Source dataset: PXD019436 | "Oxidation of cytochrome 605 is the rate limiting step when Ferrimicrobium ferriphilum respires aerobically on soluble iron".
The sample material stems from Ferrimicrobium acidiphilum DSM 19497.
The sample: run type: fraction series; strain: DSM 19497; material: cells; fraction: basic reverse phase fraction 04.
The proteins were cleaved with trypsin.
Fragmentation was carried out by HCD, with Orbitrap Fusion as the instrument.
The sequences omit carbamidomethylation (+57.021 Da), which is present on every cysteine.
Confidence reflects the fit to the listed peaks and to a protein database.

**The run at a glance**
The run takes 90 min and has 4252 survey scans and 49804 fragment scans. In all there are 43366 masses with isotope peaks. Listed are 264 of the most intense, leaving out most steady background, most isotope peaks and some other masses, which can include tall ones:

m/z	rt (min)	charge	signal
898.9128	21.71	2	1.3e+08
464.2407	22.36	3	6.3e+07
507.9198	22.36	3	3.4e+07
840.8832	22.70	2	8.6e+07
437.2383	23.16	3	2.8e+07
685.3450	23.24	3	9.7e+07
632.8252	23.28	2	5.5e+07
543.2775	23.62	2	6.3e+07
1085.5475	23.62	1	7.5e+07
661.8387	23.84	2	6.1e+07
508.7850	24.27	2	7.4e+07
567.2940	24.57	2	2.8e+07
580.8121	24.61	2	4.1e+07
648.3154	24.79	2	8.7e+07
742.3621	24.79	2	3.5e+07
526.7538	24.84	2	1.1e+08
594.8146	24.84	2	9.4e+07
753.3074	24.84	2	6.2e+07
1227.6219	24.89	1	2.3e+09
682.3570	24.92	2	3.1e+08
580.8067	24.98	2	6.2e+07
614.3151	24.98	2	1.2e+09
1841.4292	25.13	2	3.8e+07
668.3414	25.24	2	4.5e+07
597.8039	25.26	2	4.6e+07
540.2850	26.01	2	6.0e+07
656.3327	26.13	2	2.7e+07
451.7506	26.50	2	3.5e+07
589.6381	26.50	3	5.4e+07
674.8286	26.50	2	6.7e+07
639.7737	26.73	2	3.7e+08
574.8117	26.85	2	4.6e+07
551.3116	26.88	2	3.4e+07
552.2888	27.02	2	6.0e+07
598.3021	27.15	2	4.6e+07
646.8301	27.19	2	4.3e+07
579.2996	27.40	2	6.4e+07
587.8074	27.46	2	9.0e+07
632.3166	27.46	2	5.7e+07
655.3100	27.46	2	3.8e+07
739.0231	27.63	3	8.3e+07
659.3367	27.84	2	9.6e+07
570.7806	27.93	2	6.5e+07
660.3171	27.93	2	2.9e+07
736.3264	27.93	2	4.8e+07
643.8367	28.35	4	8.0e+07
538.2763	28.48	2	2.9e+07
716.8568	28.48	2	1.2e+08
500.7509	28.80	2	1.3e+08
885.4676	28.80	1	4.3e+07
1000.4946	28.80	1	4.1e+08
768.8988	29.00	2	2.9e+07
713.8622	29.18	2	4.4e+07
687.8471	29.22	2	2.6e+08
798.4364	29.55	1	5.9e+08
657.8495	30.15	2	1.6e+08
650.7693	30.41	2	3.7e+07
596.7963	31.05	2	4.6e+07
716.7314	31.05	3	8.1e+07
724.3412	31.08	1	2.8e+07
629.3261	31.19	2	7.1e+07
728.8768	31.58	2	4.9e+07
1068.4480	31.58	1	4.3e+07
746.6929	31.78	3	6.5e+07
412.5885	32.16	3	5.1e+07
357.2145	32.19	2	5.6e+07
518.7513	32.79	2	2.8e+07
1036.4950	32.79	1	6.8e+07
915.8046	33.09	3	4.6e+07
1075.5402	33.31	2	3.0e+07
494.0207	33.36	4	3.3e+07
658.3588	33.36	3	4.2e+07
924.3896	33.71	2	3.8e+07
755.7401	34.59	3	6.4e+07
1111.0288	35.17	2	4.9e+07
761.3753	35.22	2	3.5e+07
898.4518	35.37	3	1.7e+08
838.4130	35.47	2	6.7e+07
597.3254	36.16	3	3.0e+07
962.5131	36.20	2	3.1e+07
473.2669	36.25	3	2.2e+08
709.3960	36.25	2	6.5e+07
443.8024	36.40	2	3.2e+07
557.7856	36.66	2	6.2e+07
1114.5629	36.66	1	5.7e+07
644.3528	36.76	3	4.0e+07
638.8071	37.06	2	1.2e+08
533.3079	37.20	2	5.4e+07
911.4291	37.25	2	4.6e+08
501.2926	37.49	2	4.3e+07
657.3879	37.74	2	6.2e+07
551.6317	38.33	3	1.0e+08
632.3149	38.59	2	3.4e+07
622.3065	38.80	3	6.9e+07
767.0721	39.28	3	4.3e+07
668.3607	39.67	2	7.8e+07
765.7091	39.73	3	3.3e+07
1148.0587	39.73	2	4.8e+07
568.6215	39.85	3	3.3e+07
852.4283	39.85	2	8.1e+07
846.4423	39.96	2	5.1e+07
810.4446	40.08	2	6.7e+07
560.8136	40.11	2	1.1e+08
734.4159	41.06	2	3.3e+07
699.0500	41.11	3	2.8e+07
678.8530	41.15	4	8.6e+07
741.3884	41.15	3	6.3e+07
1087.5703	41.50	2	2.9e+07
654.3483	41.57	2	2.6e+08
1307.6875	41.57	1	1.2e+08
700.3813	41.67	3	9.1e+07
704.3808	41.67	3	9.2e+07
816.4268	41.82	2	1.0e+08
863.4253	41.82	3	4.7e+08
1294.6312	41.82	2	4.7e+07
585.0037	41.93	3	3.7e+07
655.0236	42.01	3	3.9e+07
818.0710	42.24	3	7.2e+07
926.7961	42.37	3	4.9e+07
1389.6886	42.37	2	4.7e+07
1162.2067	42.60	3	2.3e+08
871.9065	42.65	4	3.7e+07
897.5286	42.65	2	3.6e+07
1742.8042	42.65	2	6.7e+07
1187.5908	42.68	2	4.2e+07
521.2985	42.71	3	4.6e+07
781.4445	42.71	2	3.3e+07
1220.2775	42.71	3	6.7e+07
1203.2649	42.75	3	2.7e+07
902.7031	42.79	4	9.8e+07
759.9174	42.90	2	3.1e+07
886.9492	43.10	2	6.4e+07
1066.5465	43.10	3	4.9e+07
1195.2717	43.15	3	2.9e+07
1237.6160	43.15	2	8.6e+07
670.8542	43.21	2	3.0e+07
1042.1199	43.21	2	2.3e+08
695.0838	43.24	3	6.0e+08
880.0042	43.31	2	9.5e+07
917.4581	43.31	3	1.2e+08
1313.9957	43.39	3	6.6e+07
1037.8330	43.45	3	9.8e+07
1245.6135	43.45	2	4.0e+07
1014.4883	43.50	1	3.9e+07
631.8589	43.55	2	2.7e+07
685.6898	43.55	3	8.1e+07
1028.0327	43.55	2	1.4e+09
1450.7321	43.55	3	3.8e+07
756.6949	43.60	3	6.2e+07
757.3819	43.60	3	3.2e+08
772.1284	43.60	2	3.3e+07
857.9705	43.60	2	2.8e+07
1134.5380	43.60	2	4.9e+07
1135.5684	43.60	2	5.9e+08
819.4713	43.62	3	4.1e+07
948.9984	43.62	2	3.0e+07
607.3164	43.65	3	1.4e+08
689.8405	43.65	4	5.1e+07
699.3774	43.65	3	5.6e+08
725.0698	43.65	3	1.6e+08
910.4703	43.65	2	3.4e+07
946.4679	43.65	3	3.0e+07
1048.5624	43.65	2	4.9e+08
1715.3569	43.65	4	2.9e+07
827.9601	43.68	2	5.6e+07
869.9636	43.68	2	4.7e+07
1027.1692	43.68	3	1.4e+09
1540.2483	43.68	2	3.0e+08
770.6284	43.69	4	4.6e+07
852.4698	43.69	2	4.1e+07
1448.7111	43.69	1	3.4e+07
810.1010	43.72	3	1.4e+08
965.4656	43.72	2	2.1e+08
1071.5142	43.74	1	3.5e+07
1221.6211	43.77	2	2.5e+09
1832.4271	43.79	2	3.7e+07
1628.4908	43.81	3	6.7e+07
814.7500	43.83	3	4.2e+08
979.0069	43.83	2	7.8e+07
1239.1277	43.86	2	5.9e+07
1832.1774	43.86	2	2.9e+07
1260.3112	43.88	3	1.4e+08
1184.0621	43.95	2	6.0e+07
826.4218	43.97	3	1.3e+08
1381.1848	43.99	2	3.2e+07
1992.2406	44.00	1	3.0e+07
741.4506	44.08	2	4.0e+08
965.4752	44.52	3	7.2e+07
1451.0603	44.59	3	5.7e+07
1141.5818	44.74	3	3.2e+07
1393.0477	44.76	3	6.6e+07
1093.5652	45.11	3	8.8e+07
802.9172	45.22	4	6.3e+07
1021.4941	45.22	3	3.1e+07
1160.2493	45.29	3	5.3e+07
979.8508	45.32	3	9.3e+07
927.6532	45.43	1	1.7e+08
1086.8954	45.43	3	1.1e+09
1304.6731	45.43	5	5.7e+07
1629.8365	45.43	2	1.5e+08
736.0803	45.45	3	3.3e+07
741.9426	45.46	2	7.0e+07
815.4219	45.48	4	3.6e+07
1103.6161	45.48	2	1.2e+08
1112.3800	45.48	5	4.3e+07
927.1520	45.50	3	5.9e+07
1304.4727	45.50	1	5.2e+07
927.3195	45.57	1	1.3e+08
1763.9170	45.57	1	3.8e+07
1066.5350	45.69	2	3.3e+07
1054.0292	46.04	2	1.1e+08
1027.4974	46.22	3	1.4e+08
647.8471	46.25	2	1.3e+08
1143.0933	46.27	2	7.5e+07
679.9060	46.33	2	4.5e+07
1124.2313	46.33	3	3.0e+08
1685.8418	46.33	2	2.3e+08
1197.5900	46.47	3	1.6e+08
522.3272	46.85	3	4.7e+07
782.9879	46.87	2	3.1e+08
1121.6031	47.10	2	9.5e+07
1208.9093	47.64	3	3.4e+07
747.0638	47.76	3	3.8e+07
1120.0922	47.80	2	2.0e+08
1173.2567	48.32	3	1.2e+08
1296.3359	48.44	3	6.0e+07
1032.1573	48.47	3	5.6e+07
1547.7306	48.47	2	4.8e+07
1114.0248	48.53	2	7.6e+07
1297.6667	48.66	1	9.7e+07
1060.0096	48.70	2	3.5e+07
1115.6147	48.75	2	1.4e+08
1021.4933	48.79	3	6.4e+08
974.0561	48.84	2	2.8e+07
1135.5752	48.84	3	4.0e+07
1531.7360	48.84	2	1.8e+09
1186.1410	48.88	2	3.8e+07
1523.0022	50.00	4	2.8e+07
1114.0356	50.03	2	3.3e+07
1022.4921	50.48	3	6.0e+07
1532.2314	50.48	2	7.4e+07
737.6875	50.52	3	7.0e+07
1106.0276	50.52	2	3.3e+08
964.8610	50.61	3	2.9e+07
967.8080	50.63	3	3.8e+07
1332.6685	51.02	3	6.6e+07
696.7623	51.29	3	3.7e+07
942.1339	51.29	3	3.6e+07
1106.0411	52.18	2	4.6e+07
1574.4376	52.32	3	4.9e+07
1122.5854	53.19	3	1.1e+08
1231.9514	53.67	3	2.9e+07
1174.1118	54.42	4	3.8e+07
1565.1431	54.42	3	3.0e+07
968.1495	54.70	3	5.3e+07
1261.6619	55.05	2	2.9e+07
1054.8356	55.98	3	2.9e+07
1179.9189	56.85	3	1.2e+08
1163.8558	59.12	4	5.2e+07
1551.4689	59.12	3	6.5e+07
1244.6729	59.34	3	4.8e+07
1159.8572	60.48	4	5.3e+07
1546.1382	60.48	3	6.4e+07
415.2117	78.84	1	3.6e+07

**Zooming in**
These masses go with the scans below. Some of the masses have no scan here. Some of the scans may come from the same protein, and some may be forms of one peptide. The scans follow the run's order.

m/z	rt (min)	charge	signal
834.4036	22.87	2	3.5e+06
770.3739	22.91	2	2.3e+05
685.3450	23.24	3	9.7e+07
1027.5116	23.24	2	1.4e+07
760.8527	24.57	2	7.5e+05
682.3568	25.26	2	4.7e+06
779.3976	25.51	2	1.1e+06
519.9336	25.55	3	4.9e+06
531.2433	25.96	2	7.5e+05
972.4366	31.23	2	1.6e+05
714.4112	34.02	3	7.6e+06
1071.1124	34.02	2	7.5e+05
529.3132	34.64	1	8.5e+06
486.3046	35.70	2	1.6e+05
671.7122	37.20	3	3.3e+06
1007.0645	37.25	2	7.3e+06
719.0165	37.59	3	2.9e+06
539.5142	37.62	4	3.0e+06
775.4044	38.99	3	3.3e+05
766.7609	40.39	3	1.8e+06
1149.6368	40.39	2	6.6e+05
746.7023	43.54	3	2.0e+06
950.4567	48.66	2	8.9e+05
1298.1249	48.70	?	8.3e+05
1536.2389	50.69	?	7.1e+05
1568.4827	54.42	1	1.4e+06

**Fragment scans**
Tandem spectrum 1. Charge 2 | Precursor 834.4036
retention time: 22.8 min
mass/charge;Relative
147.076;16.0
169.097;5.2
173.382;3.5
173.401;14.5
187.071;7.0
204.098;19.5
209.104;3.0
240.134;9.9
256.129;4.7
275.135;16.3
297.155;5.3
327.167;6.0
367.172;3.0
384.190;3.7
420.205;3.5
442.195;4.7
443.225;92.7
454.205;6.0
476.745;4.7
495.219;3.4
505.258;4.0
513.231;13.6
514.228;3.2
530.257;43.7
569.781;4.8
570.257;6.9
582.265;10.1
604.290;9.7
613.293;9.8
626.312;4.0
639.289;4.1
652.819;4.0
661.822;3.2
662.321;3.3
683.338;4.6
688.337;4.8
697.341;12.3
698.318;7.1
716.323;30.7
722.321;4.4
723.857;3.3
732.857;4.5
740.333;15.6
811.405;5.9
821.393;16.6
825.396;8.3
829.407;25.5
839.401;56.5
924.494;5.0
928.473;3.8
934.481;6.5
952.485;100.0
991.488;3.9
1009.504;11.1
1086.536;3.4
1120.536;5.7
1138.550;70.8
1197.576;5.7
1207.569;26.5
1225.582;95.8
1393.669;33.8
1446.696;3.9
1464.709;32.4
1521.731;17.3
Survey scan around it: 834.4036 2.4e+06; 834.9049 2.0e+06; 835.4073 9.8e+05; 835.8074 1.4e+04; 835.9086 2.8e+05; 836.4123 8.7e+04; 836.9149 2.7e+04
Marked peaks: y1 +Q (147.08) | y2 +G (204.10) | y3 +A (275.14) | y5 +PA (443.23) | y6 +S (530.26) | y8 +GE (716.32) | y9 +I (829.41) | y10 +V (928.47) | y12 +GT (1086.54) | b2 +HA (209.10) | b4 +SA (367.17) | b5 +S (454.21) | b6 +Q (582.27) | b7 +G (639.29) | b8 +T (740.33) | b9 +V (839.40) | b9^2+ (420.21) | b10 +I (952.49) | b10^2+ (476.75) | b11 +G (1009.50) | b11^2+ (505.26) | b12 +E (1138.55) | b12^2+ (569.78) | b13 +S (1225.58) | b13^2+ (613.29) | b14^2+ +P (661.82) | b15 +A (1393.67) | b15^2+ (697.34) | b16 +A (1464.71) | b16^2+ (732.86) | b17 +G (1521.73) | y2-NH3 (187.07) | y6-NH3 (513.23) | y8-H2O (698.32) | y13-NH3 (1197.58) | b8-H2O (722.32) | b9-H2O (821.39) | b10-H2O (934.48) | b11-H2O (991.49) | b12-H2O (1120.54) | b13-H2O (1207.57) | b13-H2O^2+ (604.29) | b14-H2O^2+ (652.82) | b15-H2O^2+ (688.34) | b16-H2O (1446.70) | b16-H2O^2+ (723.86) | a9 (811.41) | a10 (924.49) | precursor-H2O^2+ (825.40) | internal PA (169.10) | internal PAA (240.13) | internal SPA (256.13) | internal PAAG (297.16) | internal SPAA (327.17) | b14^2+ isotope (662.32)
Top candidate: HASASQGTVIGESPAAGQ
P(correct): 0.99
From: non-specific serine/threonine protein kinase (pknB1, A0A0D8FTE6)

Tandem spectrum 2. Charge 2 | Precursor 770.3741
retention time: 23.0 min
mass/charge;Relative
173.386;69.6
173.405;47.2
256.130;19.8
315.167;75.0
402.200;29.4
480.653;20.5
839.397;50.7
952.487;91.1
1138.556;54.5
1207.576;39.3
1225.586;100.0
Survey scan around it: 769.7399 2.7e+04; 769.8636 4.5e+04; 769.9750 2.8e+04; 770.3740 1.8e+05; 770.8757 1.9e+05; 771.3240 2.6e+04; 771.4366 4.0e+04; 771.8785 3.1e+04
Compared with scan 1, this peptide measures about 128.06 Da lighter. Shared peaks include scan 1's b9, b10, b12 and b13. Shifted by that mass: that scan's y5 to 315.17 (y4 here), y6 to 402.20 (y5 here).
Marked peaks: y4 (315.17) | y5 +S (402.20) | b9 (839.40) | b10 +I (952.49) | b12 +GE (1138.56) | b13 +S (1225.59) | b13-H2O (1207.58) | internal SPA (256.13)
Top candidate: HASASQGTVIGESPAAG
P(correct): 0.90
From: non-specific serine/threonine protein kinase (pknB1, A0A0D8FTE6)

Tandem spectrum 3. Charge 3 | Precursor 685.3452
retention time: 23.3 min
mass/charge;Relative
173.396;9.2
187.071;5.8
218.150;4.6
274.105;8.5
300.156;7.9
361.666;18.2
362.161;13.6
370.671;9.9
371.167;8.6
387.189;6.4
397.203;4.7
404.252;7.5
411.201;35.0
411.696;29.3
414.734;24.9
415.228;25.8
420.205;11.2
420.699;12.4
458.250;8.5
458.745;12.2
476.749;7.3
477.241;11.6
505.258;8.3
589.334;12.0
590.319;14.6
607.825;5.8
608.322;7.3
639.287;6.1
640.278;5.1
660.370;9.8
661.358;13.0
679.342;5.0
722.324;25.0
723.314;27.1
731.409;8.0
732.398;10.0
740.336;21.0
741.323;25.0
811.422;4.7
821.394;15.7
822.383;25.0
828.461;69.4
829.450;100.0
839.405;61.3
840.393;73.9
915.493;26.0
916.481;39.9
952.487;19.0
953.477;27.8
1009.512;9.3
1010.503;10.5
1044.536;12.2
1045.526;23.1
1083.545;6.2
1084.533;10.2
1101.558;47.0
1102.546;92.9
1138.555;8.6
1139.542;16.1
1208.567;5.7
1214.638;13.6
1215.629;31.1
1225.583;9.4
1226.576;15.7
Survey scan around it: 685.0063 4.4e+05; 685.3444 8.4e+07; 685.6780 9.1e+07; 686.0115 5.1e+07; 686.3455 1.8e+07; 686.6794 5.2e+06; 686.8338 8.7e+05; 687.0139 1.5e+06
Marked peaks: y2 +AK (218.15) | y4 +SV (404.25) | y6 +GQ (589.33) | y7 +A (660.37) | y8 +A (731.41) | y9 +P (828.46) | y9^2+ (414.73) | y10 +S (915.49) | y10^2+ (458.25) | y11 +E (1044.54) | y12 +G (1101.56) | y13 +I (1214.64) | y13^2+ (607.83) | b7 (639.29) | b8 +T (740.34) | b8^2+ (370.67) | b9 +V (839.41) | b9^2+ (420.21) | b10 +I (952.49) | b10^2+ (476.75) | b11 +G (1009.51) | b11^2+ (505.26) | b12 +E (1138.56) | b13 +S (1225.58) | y12-H2O (1083.55) | y12-NH3 (1084.53) | b8-H2O (722.32) | b8-NH3 (723.31) | b8-H2O^2+ (361.67) | b8-NH3^2+ (362.16) | b9-H2O (821.39) | b9-NH3 (822.38) | b9-H2O^2+ (411.20) | b9-NH3^2+ (411.70) | b13-NH3 (1208.57) | precursor-NH3^3+ (679.34) | internal GE (187.07) | internal GES (274.11) | internal IGE (300.16) | internal IGES (387.19) | y13^2+ isotope (608.32) | b13 isotope (1226.58)
Top candidate: HASASQGTVIGESPAAGQSVAK as its M+1 isotope
P(correct): 0.65
Other candidates: HASASQGTVIGESPAAGQ[Deamidated]SVAK, probability 0.15
Either deamidation, or the instrument picked a heavier isotope.
From: non-specific serine/threonine protein kinase (pknB1, A0A0D8FTE6), if the peptide is right

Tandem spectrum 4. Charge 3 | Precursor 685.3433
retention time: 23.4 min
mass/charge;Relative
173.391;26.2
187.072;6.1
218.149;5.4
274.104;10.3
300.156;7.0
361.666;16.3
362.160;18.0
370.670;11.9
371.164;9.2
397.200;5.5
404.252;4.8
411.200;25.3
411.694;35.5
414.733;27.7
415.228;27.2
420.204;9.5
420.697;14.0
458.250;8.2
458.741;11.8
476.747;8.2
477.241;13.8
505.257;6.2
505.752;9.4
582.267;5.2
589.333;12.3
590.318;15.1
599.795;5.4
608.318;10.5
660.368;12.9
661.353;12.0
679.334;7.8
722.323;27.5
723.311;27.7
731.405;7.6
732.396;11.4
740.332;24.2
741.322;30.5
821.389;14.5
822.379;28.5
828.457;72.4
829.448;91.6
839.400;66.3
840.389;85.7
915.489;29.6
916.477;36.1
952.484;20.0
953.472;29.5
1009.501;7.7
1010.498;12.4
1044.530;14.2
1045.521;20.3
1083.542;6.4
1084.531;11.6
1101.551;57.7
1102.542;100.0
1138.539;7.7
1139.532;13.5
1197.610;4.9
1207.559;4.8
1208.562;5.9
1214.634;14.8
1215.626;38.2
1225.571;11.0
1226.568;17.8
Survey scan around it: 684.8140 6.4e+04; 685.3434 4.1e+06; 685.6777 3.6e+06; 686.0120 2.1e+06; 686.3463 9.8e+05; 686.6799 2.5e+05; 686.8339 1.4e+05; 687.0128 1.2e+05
Marked peaks: no assignments
Top candidate: not identified

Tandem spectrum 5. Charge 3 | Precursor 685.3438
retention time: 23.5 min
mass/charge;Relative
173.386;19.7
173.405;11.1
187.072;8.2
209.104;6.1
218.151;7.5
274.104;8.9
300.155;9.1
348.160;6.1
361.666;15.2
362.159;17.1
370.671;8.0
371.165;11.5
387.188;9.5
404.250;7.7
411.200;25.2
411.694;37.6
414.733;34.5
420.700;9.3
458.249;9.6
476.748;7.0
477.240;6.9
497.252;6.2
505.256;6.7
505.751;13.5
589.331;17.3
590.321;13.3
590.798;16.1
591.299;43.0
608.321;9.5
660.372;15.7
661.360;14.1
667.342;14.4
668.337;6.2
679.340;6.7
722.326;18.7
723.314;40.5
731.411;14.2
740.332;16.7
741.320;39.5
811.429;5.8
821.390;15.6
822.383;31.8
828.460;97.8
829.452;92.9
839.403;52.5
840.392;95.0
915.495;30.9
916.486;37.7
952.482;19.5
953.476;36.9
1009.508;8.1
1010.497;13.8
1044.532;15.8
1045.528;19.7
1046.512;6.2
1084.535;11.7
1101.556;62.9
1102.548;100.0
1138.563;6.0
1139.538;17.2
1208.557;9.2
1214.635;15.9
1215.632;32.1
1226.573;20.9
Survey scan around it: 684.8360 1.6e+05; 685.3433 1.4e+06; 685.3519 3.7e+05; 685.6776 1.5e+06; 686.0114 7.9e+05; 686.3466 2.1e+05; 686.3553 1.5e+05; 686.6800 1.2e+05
Marked peaks: y2 +AK (218.15) | y4 +SV (404.25) | y6 +GQ (589.33) | y7 +A (660.37) | y8 +A (731.41) | y9 +P (828.46) | y9^2+ (414.73) | y10 +S (915.50) | y10^2+ (458.25) | y11 +E (1044.53) | y12 +G (1101.56) | y13 +I (1214.64) | b2 +HA (209.10) | b8 (741.32) | b8^2+ (371.17) | b9 +V (840.39) | b9^2+ (420.70) | b10 +I (953.48) | b10^2+ (477.24) | b11 +G (1010.50) | b11^2+ (505.75) | b12 +E (1139.54) | b13 +S (1226.57) | y9-NH3 (811.43) | y12-NH3 (1084.54) | b8-H2O (723.31) | b8-H2O^2+ (362.16) | b9-H2O (822.38) | b9-H2O^2+ (411.69) | b13-H2O (1208.56) | precursor-H2O^3+ (679.34) | internal Q[Deamidated]G (187.07) | internal SQ[Deamidated]G (274.10) | internal IGE (300.16) | internal Q[Deamidated]GTV (387.19) | y11 isotope (1045.53)
Top candidate: HASASQ[Deamidated]GTVIGESPAAGQSVAK
P(correct): 0.85
From: non-specific serine/threonine protein kinase (pknB1, A0A0D8FTE6)

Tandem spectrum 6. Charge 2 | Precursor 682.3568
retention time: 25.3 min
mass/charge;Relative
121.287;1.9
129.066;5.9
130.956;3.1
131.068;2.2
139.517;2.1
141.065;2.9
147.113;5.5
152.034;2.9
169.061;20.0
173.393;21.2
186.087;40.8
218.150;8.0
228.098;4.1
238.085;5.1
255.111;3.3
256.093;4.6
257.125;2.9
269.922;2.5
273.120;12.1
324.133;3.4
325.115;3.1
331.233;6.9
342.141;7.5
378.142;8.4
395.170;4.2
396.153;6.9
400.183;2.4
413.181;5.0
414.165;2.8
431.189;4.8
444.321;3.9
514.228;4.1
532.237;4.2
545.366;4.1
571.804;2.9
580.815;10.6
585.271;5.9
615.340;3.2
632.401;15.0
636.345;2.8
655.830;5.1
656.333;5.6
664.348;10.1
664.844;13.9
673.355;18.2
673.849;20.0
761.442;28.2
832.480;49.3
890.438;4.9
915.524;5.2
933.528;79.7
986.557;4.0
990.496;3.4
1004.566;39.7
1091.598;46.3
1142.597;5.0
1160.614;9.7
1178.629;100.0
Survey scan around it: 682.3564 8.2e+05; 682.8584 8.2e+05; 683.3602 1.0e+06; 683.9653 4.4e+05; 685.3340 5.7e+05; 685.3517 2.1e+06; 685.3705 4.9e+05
Marked peaks: y1 +K (147.11) | y2 +A (218.15) | y3 +L (331.23) | y4 +L (444.32) | y5 +T (545.37) | y6 +S (632.40) | y7 +E (761.44) | y8 +A (832.48) | y9 +T (933.53) | y10 +A (1004.57) | y11 +S (1091.60) | y12 +S (1178.63) | b2 +GQ (186.09) | b3 +S (273.12) | b5 +SA (431.19) | b6 +T (532.24) | y9-H2O (915.52) | y10-H2O (986.56) | y12-H2O (1160.61) | y12-H2O^2+ (580.82) | b2-NH3 (169.06) | b3-H2O (255.11) | b3-NH3 (256.09) | b4-H2O (342.14) | b5-H2O (413.18) | b5-NH3 (414.17) | b6-H2O (514.23) | precursor-H2O^2+ (673.36) | precursor-NH3^2+ (673.85)
Top candidate: GQSSATAESTLLAK
P(correct): 0.99
From: non-specific serine/threonine protein kinase (pknB1, A0A0D8FTE6)

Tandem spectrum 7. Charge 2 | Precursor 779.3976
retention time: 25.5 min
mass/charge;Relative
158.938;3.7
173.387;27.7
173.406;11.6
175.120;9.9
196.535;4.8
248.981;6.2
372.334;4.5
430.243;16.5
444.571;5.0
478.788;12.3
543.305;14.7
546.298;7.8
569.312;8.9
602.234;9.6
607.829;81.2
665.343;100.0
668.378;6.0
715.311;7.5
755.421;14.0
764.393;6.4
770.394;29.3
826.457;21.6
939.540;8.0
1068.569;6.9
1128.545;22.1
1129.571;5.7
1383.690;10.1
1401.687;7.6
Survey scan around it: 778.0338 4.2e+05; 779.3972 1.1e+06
Marked peaks: y1 +R (175.12) | y4 +PAS (430.24) | y9^2+ (478.79) | y10^2+ +E (543.31) | y11^2+ +E (607.83) | y12^2+ +D (665.34) | b5 (602.23) | b6 +I (715.31) | b10 (1128.55) | b13 +PAS (1383.69) | y5-NH3 (569.31) | y6-NH3 (668.38) | y7-NH3 (755.42) | y8-NH3 (826.46) | y9-NH3 (939.54) | y10-NH3 (1068.57) | precursor-H2O^2+ (770.39)
Top candidate: LDDEEIASVRPASR
P(correct): 0.99
From: assimilatory sulfite reductase (ferredoxin) (cysI, A0A0D8FR12)

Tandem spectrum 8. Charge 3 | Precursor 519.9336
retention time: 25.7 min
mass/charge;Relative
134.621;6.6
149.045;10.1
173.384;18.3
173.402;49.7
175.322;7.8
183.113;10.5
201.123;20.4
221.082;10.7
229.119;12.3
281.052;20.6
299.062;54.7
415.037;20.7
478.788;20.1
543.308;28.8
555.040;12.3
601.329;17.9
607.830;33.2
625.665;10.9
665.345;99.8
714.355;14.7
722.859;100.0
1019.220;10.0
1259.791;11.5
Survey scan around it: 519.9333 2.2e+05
The same neutral mass as scan 7, in a different charge state and at about the same time. Recurring here: scan 7's y9^2+, y10^2+, y11^2+ and y12^2+.
Marked peaks: y9^2+ (478.79) | y10^2+ +E (543.31) | y11^2+ +E (607.83) | y12^2+ +D (665.35) | y13^2+ +D (722.86) | b2 +LD (229.12) | a2 (201.12)
Top candidate: LDDEEIASVRPASR
P(correct): 0.90
From: assimilatory sulfite reductase (ferredoxin) (cysI, A0A0D8FR12)

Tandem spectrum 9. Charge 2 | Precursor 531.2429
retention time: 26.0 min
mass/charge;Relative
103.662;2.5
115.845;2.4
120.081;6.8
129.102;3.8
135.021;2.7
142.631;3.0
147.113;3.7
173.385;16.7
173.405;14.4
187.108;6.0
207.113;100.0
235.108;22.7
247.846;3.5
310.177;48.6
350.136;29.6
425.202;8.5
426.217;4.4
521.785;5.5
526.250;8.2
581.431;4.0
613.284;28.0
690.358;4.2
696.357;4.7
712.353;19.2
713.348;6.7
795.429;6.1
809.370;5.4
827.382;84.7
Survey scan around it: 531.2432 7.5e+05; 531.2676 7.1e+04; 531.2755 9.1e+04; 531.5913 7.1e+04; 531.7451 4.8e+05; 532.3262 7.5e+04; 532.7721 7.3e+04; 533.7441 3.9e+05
Marked peaks: y1 +K (147.11) | y2 +Y (310.18) | y3 +N[Deamidated] (425.20) | y4 +T (526.25) | y5 +S (613.28) | y6 +V (712.35) | y7 +N[Deamidated] (827.38) | b2 +SF (235.11) | b3 +N[Deamidated] (350.14) | y1-H2O (129.10) | y7-H2O (809.37) | a2 (207.11) | internal VS (187.11) | immonium F (120.08)
Top candidate: SFN[Deamidated]VSTN[Deamidated]YK
P(correct): 0.99
From: non-specific serine/threonine protein kinase (pknB1, A0A0D8FTE6)

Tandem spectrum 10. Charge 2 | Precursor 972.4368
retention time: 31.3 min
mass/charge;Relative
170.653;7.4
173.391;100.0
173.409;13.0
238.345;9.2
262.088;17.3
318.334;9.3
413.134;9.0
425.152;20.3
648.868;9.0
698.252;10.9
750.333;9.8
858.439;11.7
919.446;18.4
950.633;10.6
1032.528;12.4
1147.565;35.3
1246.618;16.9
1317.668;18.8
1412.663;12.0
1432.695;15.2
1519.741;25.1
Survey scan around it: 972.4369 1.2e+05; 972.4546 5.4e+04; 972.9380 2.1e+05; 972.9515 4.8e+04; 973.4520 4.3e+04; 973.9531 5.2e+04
Marked peaks: y8 (919.45) | y9 +L (1032.53) | y10 +D (1147.57) | y11 +V (1246.62) | y12 +A (1317.67) | y13 +D (1432.70) | y14 +S (1519.74) | b2 +M[Oxidation]N (262.09) | b3 +Y (425.15) | b6 +SDA (698.25)
Top candidate: M[Oxidation]NYSDAVDLSENQ[Deamidated]TLAR
P(correct): 0.50
Other candidates: M[Oxidation]NYSDAVDLSEN[Deamidated]QTLAR, probability 0.45
The peaks do not settle the modification site.
From: Protein-export membrane protein SecF (secF, A0A0D8FY72)

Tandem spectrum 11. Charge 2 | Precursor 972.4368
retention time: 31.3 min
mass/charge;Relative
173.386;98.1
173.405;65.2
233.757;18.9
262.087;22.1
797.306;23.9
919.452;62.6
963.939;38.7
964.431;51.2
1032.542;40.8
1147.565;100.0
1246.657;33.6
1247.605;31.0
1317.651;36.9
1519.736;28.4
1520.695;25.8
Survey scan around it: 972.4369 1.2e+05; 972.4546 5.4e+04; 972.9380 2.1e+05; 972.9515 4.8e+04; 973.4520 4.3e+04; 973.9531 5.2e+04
Marked peaks: y8 (919.45) | y9 +L (1032.54) | y10 +D (1147.57) | y12 +AV (1317.65) | y14 +SD (1519.74) | b2 +M[Oxidation]N (262.09) | b7 (797.31) | precursor-NH3^2+ (963.94)
Top candidate: M[Oxidation]NYSDAVDLSENQ[Deamidated]TLAR
P(correct): 0.45
Other candidates: M[Oxidation]NYSDAVDLSEN[Deamidated]QTLAR, probability 0.40
The peaks do not settle the modification site.
From: Protein-export membrane protein SecF (secF, A0A0D8FY72)

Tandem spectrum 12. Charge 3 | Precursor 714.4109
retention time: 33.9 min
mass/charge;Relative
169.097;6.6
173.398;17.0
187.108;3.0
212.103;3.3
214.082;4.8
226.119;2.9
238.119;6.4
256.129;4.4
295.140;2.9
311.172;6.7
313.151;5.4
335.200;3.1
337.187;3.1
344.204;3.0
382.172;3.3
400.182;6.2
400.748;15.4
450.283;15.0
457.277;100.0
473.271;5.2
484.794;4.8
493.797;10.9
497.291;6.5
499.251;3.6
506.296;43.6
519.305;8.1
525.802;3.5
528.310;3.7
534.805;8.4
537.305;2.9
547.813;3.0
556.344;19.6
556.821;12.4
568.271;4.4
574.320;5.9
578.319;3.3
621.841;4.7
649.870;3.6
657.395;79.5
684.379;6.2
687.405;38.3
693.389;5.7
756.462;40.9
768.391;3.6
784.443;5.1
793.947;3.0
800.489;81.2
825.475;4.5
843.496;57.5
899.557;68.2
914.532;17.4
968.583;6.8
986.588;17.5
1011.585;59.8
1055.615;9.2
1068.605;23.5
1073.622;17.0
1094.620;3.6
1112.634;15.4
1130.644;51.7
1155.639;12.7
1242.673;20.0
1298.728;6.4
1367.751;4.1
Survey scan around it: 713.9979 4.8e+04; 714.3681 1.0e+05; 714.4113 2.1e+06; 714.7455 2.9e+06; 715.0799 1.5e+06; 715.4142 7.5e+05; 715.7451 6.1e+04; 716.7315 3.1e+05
Marked peaks: y4 (457.28) | y5 +V (556.34) | y6 +T (657.40) | y7 +V (756.46) | y8 +S (843.50) | y9 +A (914.53) | y10 +P (1011.59) | y10^2+ (506.30) | y11 +G (1068.61) | y11^2+ (534.81) | y12 +S (1155.64) | y12^2+ (578.32) | y13 +S (1242.67) | y13^2+ (621.84) | b5 (473.27) | b6 +T (574.32) | b7 +L (687.41) | b7^2+ (344.20) | b8 +L (800.49) | b8^2+ (400.75) | b9 +V (899.56) | b9^2+ (450.28) | b10 +S (986.59) | b10^2+ (493.80) | b11 +S (1073.62) | b12 +G (1130.64) | b14 +PA (1298.73) | b14^2+ (649.87) | b15^2+ +S (693.39) | y10-H2O^2+ (497.29) | y11-H2O^2+ (525.80) | b2-NH3 (169.10) | b3-NH3 (256.13) | b7-H2O^2+ (335.20) | b10-H2O (968.58) | b10-H2O^2+ (484.79) | b11-H2O (1055.62) | b11-H2O^2+ (528.31) | b12-H2O (1112.63) | b12-H2O^2+ (556.82) | b15-H2O (1367.75) | b15-H2O^2+ (684.38) | internal VS (187.11) | internal PN (212.10) | internal GPA (226.12) | internal VPN (311.17) | internal SGPA (313.15)
Top candidate: KGSTVTLLVSSGPASVTVPNVK
P(correct): 0.99
From: non-specific serine/threonine protein kinase (pknB1, A0A0D8FTE6)

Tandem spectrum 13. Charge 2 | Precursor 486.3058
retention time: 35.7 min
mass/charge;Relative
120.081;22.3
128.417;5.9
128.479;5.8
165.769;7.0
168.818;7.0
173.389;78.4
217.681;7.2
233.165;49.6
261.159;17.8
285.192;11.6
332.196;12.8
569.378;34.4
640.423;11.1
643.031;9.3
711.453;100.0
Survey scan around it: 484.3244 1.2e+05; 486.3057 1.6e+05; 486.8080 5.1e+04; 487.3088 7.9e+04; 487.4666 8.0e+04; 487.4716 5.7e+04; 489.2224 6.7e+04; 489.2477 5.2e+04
Marked peaks: y5 (569.38) | y5^2+ (285.19) | y6 +A (640.42) | y7 +A (711.45) | b2 +FI (261.16) | b3 +A (332.20) | a2 (233.17) | immonium F (120.08)
Top candidate: FIAAPLLAR
P(correct): 0.75
From: Protein-export membrane protein SecF (secF, A0A0D8FY72), if the peptide is right

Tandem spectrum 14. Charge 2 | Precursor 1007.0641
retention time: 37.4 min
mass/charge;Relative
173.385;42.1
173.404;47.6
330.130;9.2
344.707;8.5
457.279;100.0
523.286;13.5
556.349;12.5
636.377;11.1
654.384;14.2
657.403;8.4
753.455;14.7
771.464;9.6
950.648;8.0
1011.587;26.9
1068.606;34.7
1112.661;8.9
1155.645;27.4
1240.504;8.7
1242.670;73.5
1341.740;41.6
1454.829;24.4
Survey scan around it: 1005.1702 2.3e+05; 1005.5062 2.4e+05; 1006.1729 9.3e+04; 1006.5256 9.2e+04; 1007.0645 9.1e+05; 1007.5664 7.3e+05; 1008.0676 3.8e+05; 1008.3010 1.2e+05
Compared with scan 12, the neutral mass is about 128.10 Da lighter. The peaks in common include that scan's y4, y5, y6, y10, y11, y12 and y13. Shifted by that mass: scan 12's b9 to 771.46 (b8 here).
Marked peaks: y4 (457.28) | y5 +V (556.35) | y6 +T (657.40) | y10 (1011.59) | y11 +G (1068.61) | y12 +S (1155.65) | y13 +S (1242.67) | y14 +V (1341.74) | y15 +L (1454.83) | b8 (771.46) | b7-H2O (654.38) | b8-H2O (753.46)
Top candidate: GSTVTLLVSSGPASVTVPNVK
P(correct): 0.90
From: non-specific serine/threonine protein kinase (pknB1, A0A0D8FTE6)

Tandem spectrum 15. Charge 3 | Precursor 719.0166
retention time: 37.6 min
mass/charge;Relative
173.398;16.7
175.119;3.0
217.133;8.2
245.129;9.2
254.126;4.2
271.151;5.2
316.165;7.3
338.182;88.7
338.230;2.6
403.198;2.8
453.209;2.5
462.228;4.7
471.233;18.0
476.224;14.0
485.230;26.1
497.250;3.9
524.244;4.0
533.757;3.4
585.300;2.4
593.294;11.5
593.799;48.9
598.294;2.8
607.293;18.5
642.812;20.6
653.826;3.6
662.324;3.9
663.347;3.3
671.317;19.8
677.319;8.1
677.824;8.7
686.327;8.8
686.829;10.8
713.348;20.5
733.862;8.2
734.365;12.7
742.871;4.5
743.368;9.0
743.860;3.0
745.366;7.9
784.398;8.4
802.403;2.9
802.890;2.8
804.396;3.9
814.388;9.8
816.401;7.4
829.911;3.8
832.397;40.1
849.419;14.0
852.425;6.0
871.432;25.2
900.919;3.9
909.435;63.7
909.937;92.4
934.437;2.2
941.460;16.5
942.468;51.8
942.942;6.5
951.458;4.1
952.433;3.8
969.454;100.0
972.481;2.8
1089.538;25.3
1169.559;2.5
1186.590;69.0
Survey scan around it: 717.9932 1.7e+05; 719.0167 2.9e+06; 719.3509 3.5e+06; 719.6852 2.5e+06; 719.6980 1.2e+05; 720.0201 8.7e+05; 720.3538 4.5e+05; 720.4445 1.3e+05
Marked peaks: y1 +R (175.12) | y2 +Y (338.18) | y3 +D (453.21) | y4 +A (524.24) | y5 +F (671.32) | y6 +L (784.40) | y7 +S (871.43) | y8 +A (942.47) | y9 +F (1089.54) | y10 +P (1186.59) | y10^2+ (593.80) | y11^2+ +H (662.32) | y14^2+ +TFS (829.91) | y16^2+ +PE (942.94) | b2 +NR (271.15) | b4 +PE (497.25) | b5 +T (598.29) | b6 +F (745.37) | b7 +S (832.40) | b8 +H (969.45) | b8^2+ (485.23) | b9^2+ +P (533.76) | b10^2+ +F (607.29) | b11^2+ +A (642.81) | b12^2+ +S (686.33) | b13^2+ +L (742.87) | b14^2+ +F (816.40) | b16^2+ +AD (909.44) | y10-NH3 (1169.56) | y16-NH3^2+ (934.44) | b2-NH3 (254.13) | b7-H2O (814.39) | b8-NH3 (952.43) | b8-H2O^2+ (476.22) | b12-H2O^2+ (677.32) | b13-H2O^2+ (733.86) | b16-NH3^2+ (900.92) | a7 (804.40) | a8 (941.46) | precursor-NH3^3+ (713.35) | internal PF-CO (217.13) | internal PF (245.13) | internal PFA (316.17) | internal PFAS (403.20) | internal PFASLF (663.35) | b12-H2O^2+ isotope (677.82) | b12^2+ isotope (686.83) | b13-H2O^2+ isotope (734.37) | b16^2+ isotope (909.94)
Top candidate: NRPETFSHPFASLFADYR
P(correct): 0.99
From: DUF962 domain-containing protein (FEAC_11870, A0A0D8FVB2)

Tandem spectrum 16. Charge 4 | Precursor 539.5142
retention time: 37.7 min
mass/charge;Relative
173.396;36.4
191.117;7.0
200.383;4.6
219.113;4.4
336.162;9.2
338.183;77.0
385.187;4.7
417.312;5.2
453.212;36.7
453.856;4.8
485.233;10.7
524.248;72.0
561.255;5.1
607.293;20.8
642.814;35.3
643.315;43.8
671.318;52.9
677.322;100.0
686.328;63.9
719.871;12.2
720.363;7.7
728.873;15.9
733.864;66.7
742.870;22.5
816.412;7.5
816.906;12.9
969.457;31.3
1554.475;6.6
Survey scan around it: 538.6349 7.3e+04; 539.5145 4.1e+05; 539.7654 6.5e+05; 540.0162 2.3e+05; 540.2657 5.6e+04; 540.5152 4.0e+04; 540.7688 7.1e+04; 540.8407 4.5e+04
Same neutral mass as scan 15, at another charge and at about the same time. Recurring here: that scan's b11^2+, b12^2+, b13^2+, b14^2+, y2, y3, y4 and y5.
Marked peaks: y2 +YR (338.18) | y3 +D (453.21) | y4 +A (524.25) | y5 +F (671.32) | y5^2+ (336.16) | b8 (969.46) | b8^2+ (485.23) | b10^2+ +PF (607.29) | b11^2+ +A (642.81) | b12^2+ +S (686.33) | b13^2+ +L (742.87) | b14^2+ +F (816.41) | b12-H2O^2+ (677.32) | b13-H2O^2+ (733.86) | internal FA-CO (191.12) | internal FA (219.11) | b11^2+ isotope (643.32)
Top candidate: NRPETFSHPFASLFADYR
P(correct): 0.90
From: DUF962 domain-containing protein (FEAC_11870, A0A0D8FVB2)

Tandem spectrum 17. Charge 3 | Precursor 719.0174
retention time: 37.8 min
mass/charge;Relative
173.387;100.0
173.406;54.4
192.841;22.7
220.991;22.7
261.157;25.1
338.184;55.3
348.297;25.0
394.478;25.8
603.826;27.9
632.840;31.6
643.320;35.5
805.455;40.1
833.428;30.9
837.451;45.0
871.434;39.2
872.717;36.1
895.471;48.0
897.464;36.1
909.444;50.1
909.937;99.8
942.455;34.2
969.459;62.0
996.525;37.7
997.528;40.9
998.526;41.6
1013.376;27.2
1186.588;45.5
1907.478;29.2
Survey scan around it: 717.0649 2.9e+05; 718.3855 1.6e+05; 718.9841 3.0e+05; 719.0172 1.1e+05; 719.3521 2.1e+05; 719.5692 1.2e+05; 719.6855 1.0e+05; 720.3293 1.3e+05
Same precursor as scan 15 and at about the same time. Recurring here: that scan's b8, b16^2+, y2, y7, y8 and y10.
Marked peaks: y2 +YR (338.18) | y7 (871.43) | y8 +A (942.46) | y10 +PF (1186.59) | b8 (969.46) | b16^2+ (909.44)
Top candidate: NRPETFSHPFASLFADYR
P(correct): 0.60
From: DUF962 domain-containing protein (FEAC_11870, A0A0D8FVB2), if the peptide is right

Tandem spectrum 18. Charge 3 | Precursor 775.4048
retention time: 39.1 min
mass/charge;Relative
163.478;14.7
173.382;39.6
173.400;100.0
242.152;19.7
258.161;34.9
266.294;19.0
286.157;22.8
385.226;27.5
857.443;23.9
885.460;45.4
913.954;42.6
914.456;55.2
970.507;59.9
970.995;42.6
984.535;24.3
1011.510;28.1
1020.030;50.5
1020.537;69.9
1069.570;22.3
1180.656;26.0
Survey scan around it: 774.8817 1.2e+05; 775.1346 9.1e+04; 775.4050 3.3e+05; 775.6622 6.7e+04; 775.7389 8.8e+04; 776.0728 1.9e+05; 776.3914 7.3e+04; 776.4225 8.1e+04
Marked peaks: y9 (970.51) | y10 +V (1069.57) | y17^2+ (913.95) | y19^2+ +VL (1020.03) | b2 +WV (286.16) | b3 +V (385.23) | y19-NH3^2+ (1011.51) | a2 (258.16) | y17^2+ isotope (914.46) | y19^2+ isotope (1020.54)
Top candidate: WVVLNGQDLETVVTASHSVNR
P(correct): 0.90
From: Uncharacterized protein (FEAC_22180, A0A0D8FSU3)

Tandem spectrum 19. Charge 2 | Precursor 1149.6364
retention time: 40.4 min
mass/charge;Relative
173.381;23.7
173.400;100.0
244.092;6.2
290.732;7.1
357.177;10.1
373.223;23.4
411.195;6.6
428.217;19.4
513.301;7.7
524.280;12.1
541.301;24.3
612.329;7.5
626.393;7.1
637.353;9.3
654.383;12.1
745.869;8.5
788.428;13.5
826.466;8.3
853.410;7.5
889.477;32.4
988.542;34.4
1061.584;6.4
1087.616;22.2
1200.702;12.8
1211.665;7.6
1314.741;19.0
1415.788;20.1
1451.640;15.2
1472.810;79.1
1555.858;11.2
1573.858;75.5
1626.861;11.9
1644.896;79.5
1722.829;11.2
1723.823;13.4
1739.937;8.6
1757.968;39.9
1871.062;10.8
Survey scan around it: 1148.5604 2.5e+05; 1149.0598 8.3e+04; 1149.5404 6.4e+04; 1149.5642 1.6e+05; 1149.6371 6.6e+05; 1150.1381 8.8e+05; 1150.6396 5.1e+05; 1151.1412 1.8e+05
Marked peaks: y3 +PTR (373.22) | y7 (788.43) | y8 +T (889.48) | y9 +V (988.54) | y10 +V (1087.62) | y11 +L (1200.70) | y12 +N (1314.74) | y13 +T (1415.79) | y14 +G (1472.81) | y15 +T (1573.86) | y16 +A (1644.90) | y17 +L (1757.97) | y18 +L (1871.06) | b4 (428.22) | b5 +L (541.30) | b6 +L (654.38) | b8 +AT (826.47) | b12 (1211.67) | y15-H2O (1555.86) | b6-NH3 (637.35) | a5 (513.30) | a6 (626.39) | internal NE (244.09) | internal NEL (357.18)
Top candidate: LANELLATGTNLVVTSNTLPTR
P(correct): 0.99
From: AFG1-like ATPase (FEAC_00760, A0A0D8FYH3)

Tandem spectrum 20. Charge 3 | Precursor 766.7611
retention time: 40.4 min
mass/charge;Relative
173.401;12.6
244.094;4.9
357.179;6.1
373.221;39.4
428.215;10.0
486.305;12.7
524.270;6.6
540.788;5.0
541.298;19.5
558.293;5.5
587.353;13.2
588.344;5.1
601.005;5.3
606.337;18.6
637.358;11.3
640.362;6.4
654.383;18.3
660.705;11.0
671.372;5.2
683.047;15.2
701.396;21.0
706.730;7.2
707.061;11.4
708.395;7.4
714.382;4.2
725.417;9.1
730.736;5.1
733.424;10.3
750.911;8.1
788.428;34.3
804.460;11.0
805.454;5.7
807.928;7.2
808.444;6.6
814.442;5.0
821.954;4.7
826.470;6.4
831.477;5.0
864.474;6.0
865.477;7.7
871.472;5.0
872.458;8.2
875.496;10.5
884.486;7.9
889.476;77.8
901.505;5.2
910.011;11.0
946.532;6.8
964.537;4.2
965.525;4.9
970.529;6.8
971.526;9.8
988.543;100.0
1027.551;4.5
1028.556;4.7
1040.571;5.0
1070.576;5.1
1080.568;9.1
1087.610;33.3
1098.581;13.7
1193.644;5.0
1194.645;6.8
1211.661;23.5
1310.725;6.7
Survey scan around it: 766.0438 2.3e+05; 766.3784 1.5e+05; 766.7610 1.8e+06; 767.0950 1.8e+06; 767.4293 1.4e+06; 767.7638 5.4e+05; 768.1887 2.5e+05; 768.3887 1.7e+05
The same neutral mass as scan 19, at another charge and at about the same time. Shared peaks include scan 19's b6, b8, b12, y3, y7, y8, y9 and y10.
Marked peaks: y3 +PTR (373.22) | y4 +L (486.31) | y5 +T (587.35) | y6 +N (701.40) | y7 +S (788.43) | y8 +T (889.48) | y9 +V (988.54) | y10 +V (1087.61) | y13^2+ +TNL (708.40) | b4 (428.22) | b5 +L (541.30) | b6 +L (654.38) | b7 +A (725.42) | b8 +T (826.47) | b11 +GTN (1098.58) | b12 +L (1211.66) | b13 +V (1310.73) | y8-H2O (871.47) | y9-H2O (970.53) | y9-NH3 (971.53) | y10-NH3 (1070.58) | y16-NH3^2+ (814.44) | b5-NH3 (524.27) | b6-NH3 (637.36) | b9-H2O (865.48) | b11-H2O (1080.57) | b12-NH3 (1194.65) | internal NE (244.09) | internal NEL (357.18)
Top candidate: LANELLATGTNLVVTSNTLPTR
P(correct): 0.99
From: AFG1-like ATPase (FEAC_00760, A0A0D8FYH3)

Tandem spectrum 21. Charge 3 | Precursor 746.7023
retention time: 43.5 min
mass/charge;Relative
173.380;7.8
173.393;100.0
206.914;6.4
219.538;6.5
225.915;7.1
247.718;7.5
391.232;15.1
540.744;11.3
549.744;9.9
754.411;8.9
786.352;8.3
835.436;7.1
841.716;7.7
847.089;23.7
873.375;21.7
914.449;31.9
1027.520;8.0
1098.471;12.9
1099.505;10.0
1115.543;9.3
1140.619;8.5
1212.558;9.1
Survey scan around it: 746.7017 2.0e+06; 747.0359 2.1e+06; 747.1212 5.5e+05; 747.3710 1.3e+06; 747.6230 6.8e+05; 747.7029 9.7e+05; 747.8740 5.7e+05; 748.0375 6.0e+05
Marked peaks: y3 +PFK (391.23) | y6 +SLY (754.41) | y7 +C (914.45) | y8 +L (1027.52) | y9 +L (1140.62) | b7 (786.35) | b8 +S (873.38) | b10 +PQ (1098.47) | b10^2+ (549.74) | b10-H2O^2+ (540.74)
Top candidate: SLEDHGFSPQLLCSLYPFK
P(correct): 0.90
From: Uncharacterized protein (FEAC_22180, A0A0D8FSU3)

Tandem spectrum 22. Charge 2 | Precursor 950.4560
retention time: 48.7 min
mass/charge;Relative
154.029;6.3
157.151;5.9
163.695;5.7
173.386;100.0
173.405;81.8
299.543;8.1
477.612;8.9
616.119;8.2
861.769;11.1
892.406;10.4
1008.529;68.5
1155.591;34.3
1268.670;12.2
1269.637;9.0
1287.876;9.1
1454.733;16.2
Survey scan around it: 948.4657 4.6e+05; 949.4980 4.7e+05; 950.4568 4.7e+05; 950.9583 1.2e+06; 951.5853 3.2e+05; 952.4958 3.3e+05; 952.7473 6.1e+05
Marked peaks: y10 (1008.53) | y11 +F (1155.59) | y12 +L (1268.67) | y14 +GE (1454.73)
Top candidate: GCDLGELFPAGFLSGGFR
P(correct): 0.60
From: AFG1-like ATPase (FEAC_00760, A0A0D8FYH3), if the peptide is right

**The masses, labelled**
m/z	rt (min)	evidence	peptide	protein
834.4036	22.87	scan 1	HASASQGTVIGESPAAGQ	pknB1
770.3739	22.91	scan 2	HASASQGTVIGESPAAG	pknB1
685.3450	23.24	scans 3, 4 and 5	HASASQ[Deamidated]GTVIGESPAAGQSVAK	pknB1
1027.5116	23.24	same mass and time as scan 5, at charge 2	HASASQ[Deamidated]GTVIGESPAAGQSVAK	pknB1
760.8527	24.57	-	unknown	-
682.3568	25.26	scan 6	GQSSATAESTLLAK	pknB1
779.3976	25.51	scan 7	LDDEEIASVRPASR	cysI
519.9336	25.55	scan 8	LDDEEIASVRPASR	cysI
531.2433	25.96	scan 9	SFN[Deamidated]VSTN[Deamidated]YK	pknB1
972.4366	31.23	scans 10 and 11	M[Oxidation]NYSDAVDLSENQ[Deamidated]TLAR (site uncertain)	secF
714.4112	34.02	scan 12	KGSTVTLLVSSGPASVTVPNVK	pknB1
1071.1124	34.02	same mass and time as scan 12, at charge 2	KGSTVTLLVSSGPASVTVPNVK	pknB1
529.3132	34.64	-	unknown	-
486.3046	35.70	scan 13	FIAAPLLAR (uncertain)	secF, if the peptide is right
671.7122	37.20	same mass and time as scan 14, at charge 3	GSTVTLLVSSGPASVTVPNVK	pknB1
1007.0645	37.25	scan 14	GSTVTLLVSSGPASVTVPNVK	pknB1
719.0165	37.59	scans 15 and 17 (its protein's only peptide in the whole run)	NRPETFSHPFASLFADYR	DUF962 domain-containing protein (A0A0D8FVB2) (rests on one peptide)
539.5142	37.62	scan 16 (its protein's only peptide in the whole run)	NRPETFSHPFASLFADYR	DUF962 domain-containing protein (A0A0D8FVB2) (rests on one peptide)
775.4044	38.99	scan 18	WVVLNGQDLETVVTASHSVNR	Uncharacterized protein (A0A0D8FSU3)
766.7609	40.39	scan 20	LANELLATGTNLVVTSNTLPTR	AFG1-like ATPase (A0A0D8FYH3)
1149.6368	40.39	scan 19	LANELLATGTNLVVTSNTLPTR	AFG1-like ATPase (A0A0D8FYH3)
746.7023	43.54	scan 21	SLEDHGFSPQLLCSLYPFK	Uncharacterized protein (A0A0D8FSU3)
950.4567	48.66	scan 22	GCDLGELFPAGFLSGGFR (uncertain)	AFG1-like ATPase (A0A0D8FYH3), if the peptide is right
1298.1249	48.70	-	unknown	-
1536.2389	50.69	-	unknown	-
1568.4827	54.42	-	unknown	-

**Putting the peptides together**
- Scans 1, 2, 5, 6, 9, 12 and 14: 7 peptides of non-specific serine/threonine protein kinase (pknB1, A0A0D8FTE6). These scans cover residues 424-490 of its 660 residues. Scan 3 may belong here too.
- Scans 18 and 21: 2 peptides of Uncharacterized protein (FEAC_22180, A0A0D8FSU3). These scans cover residues 85-124 of its 191 residues.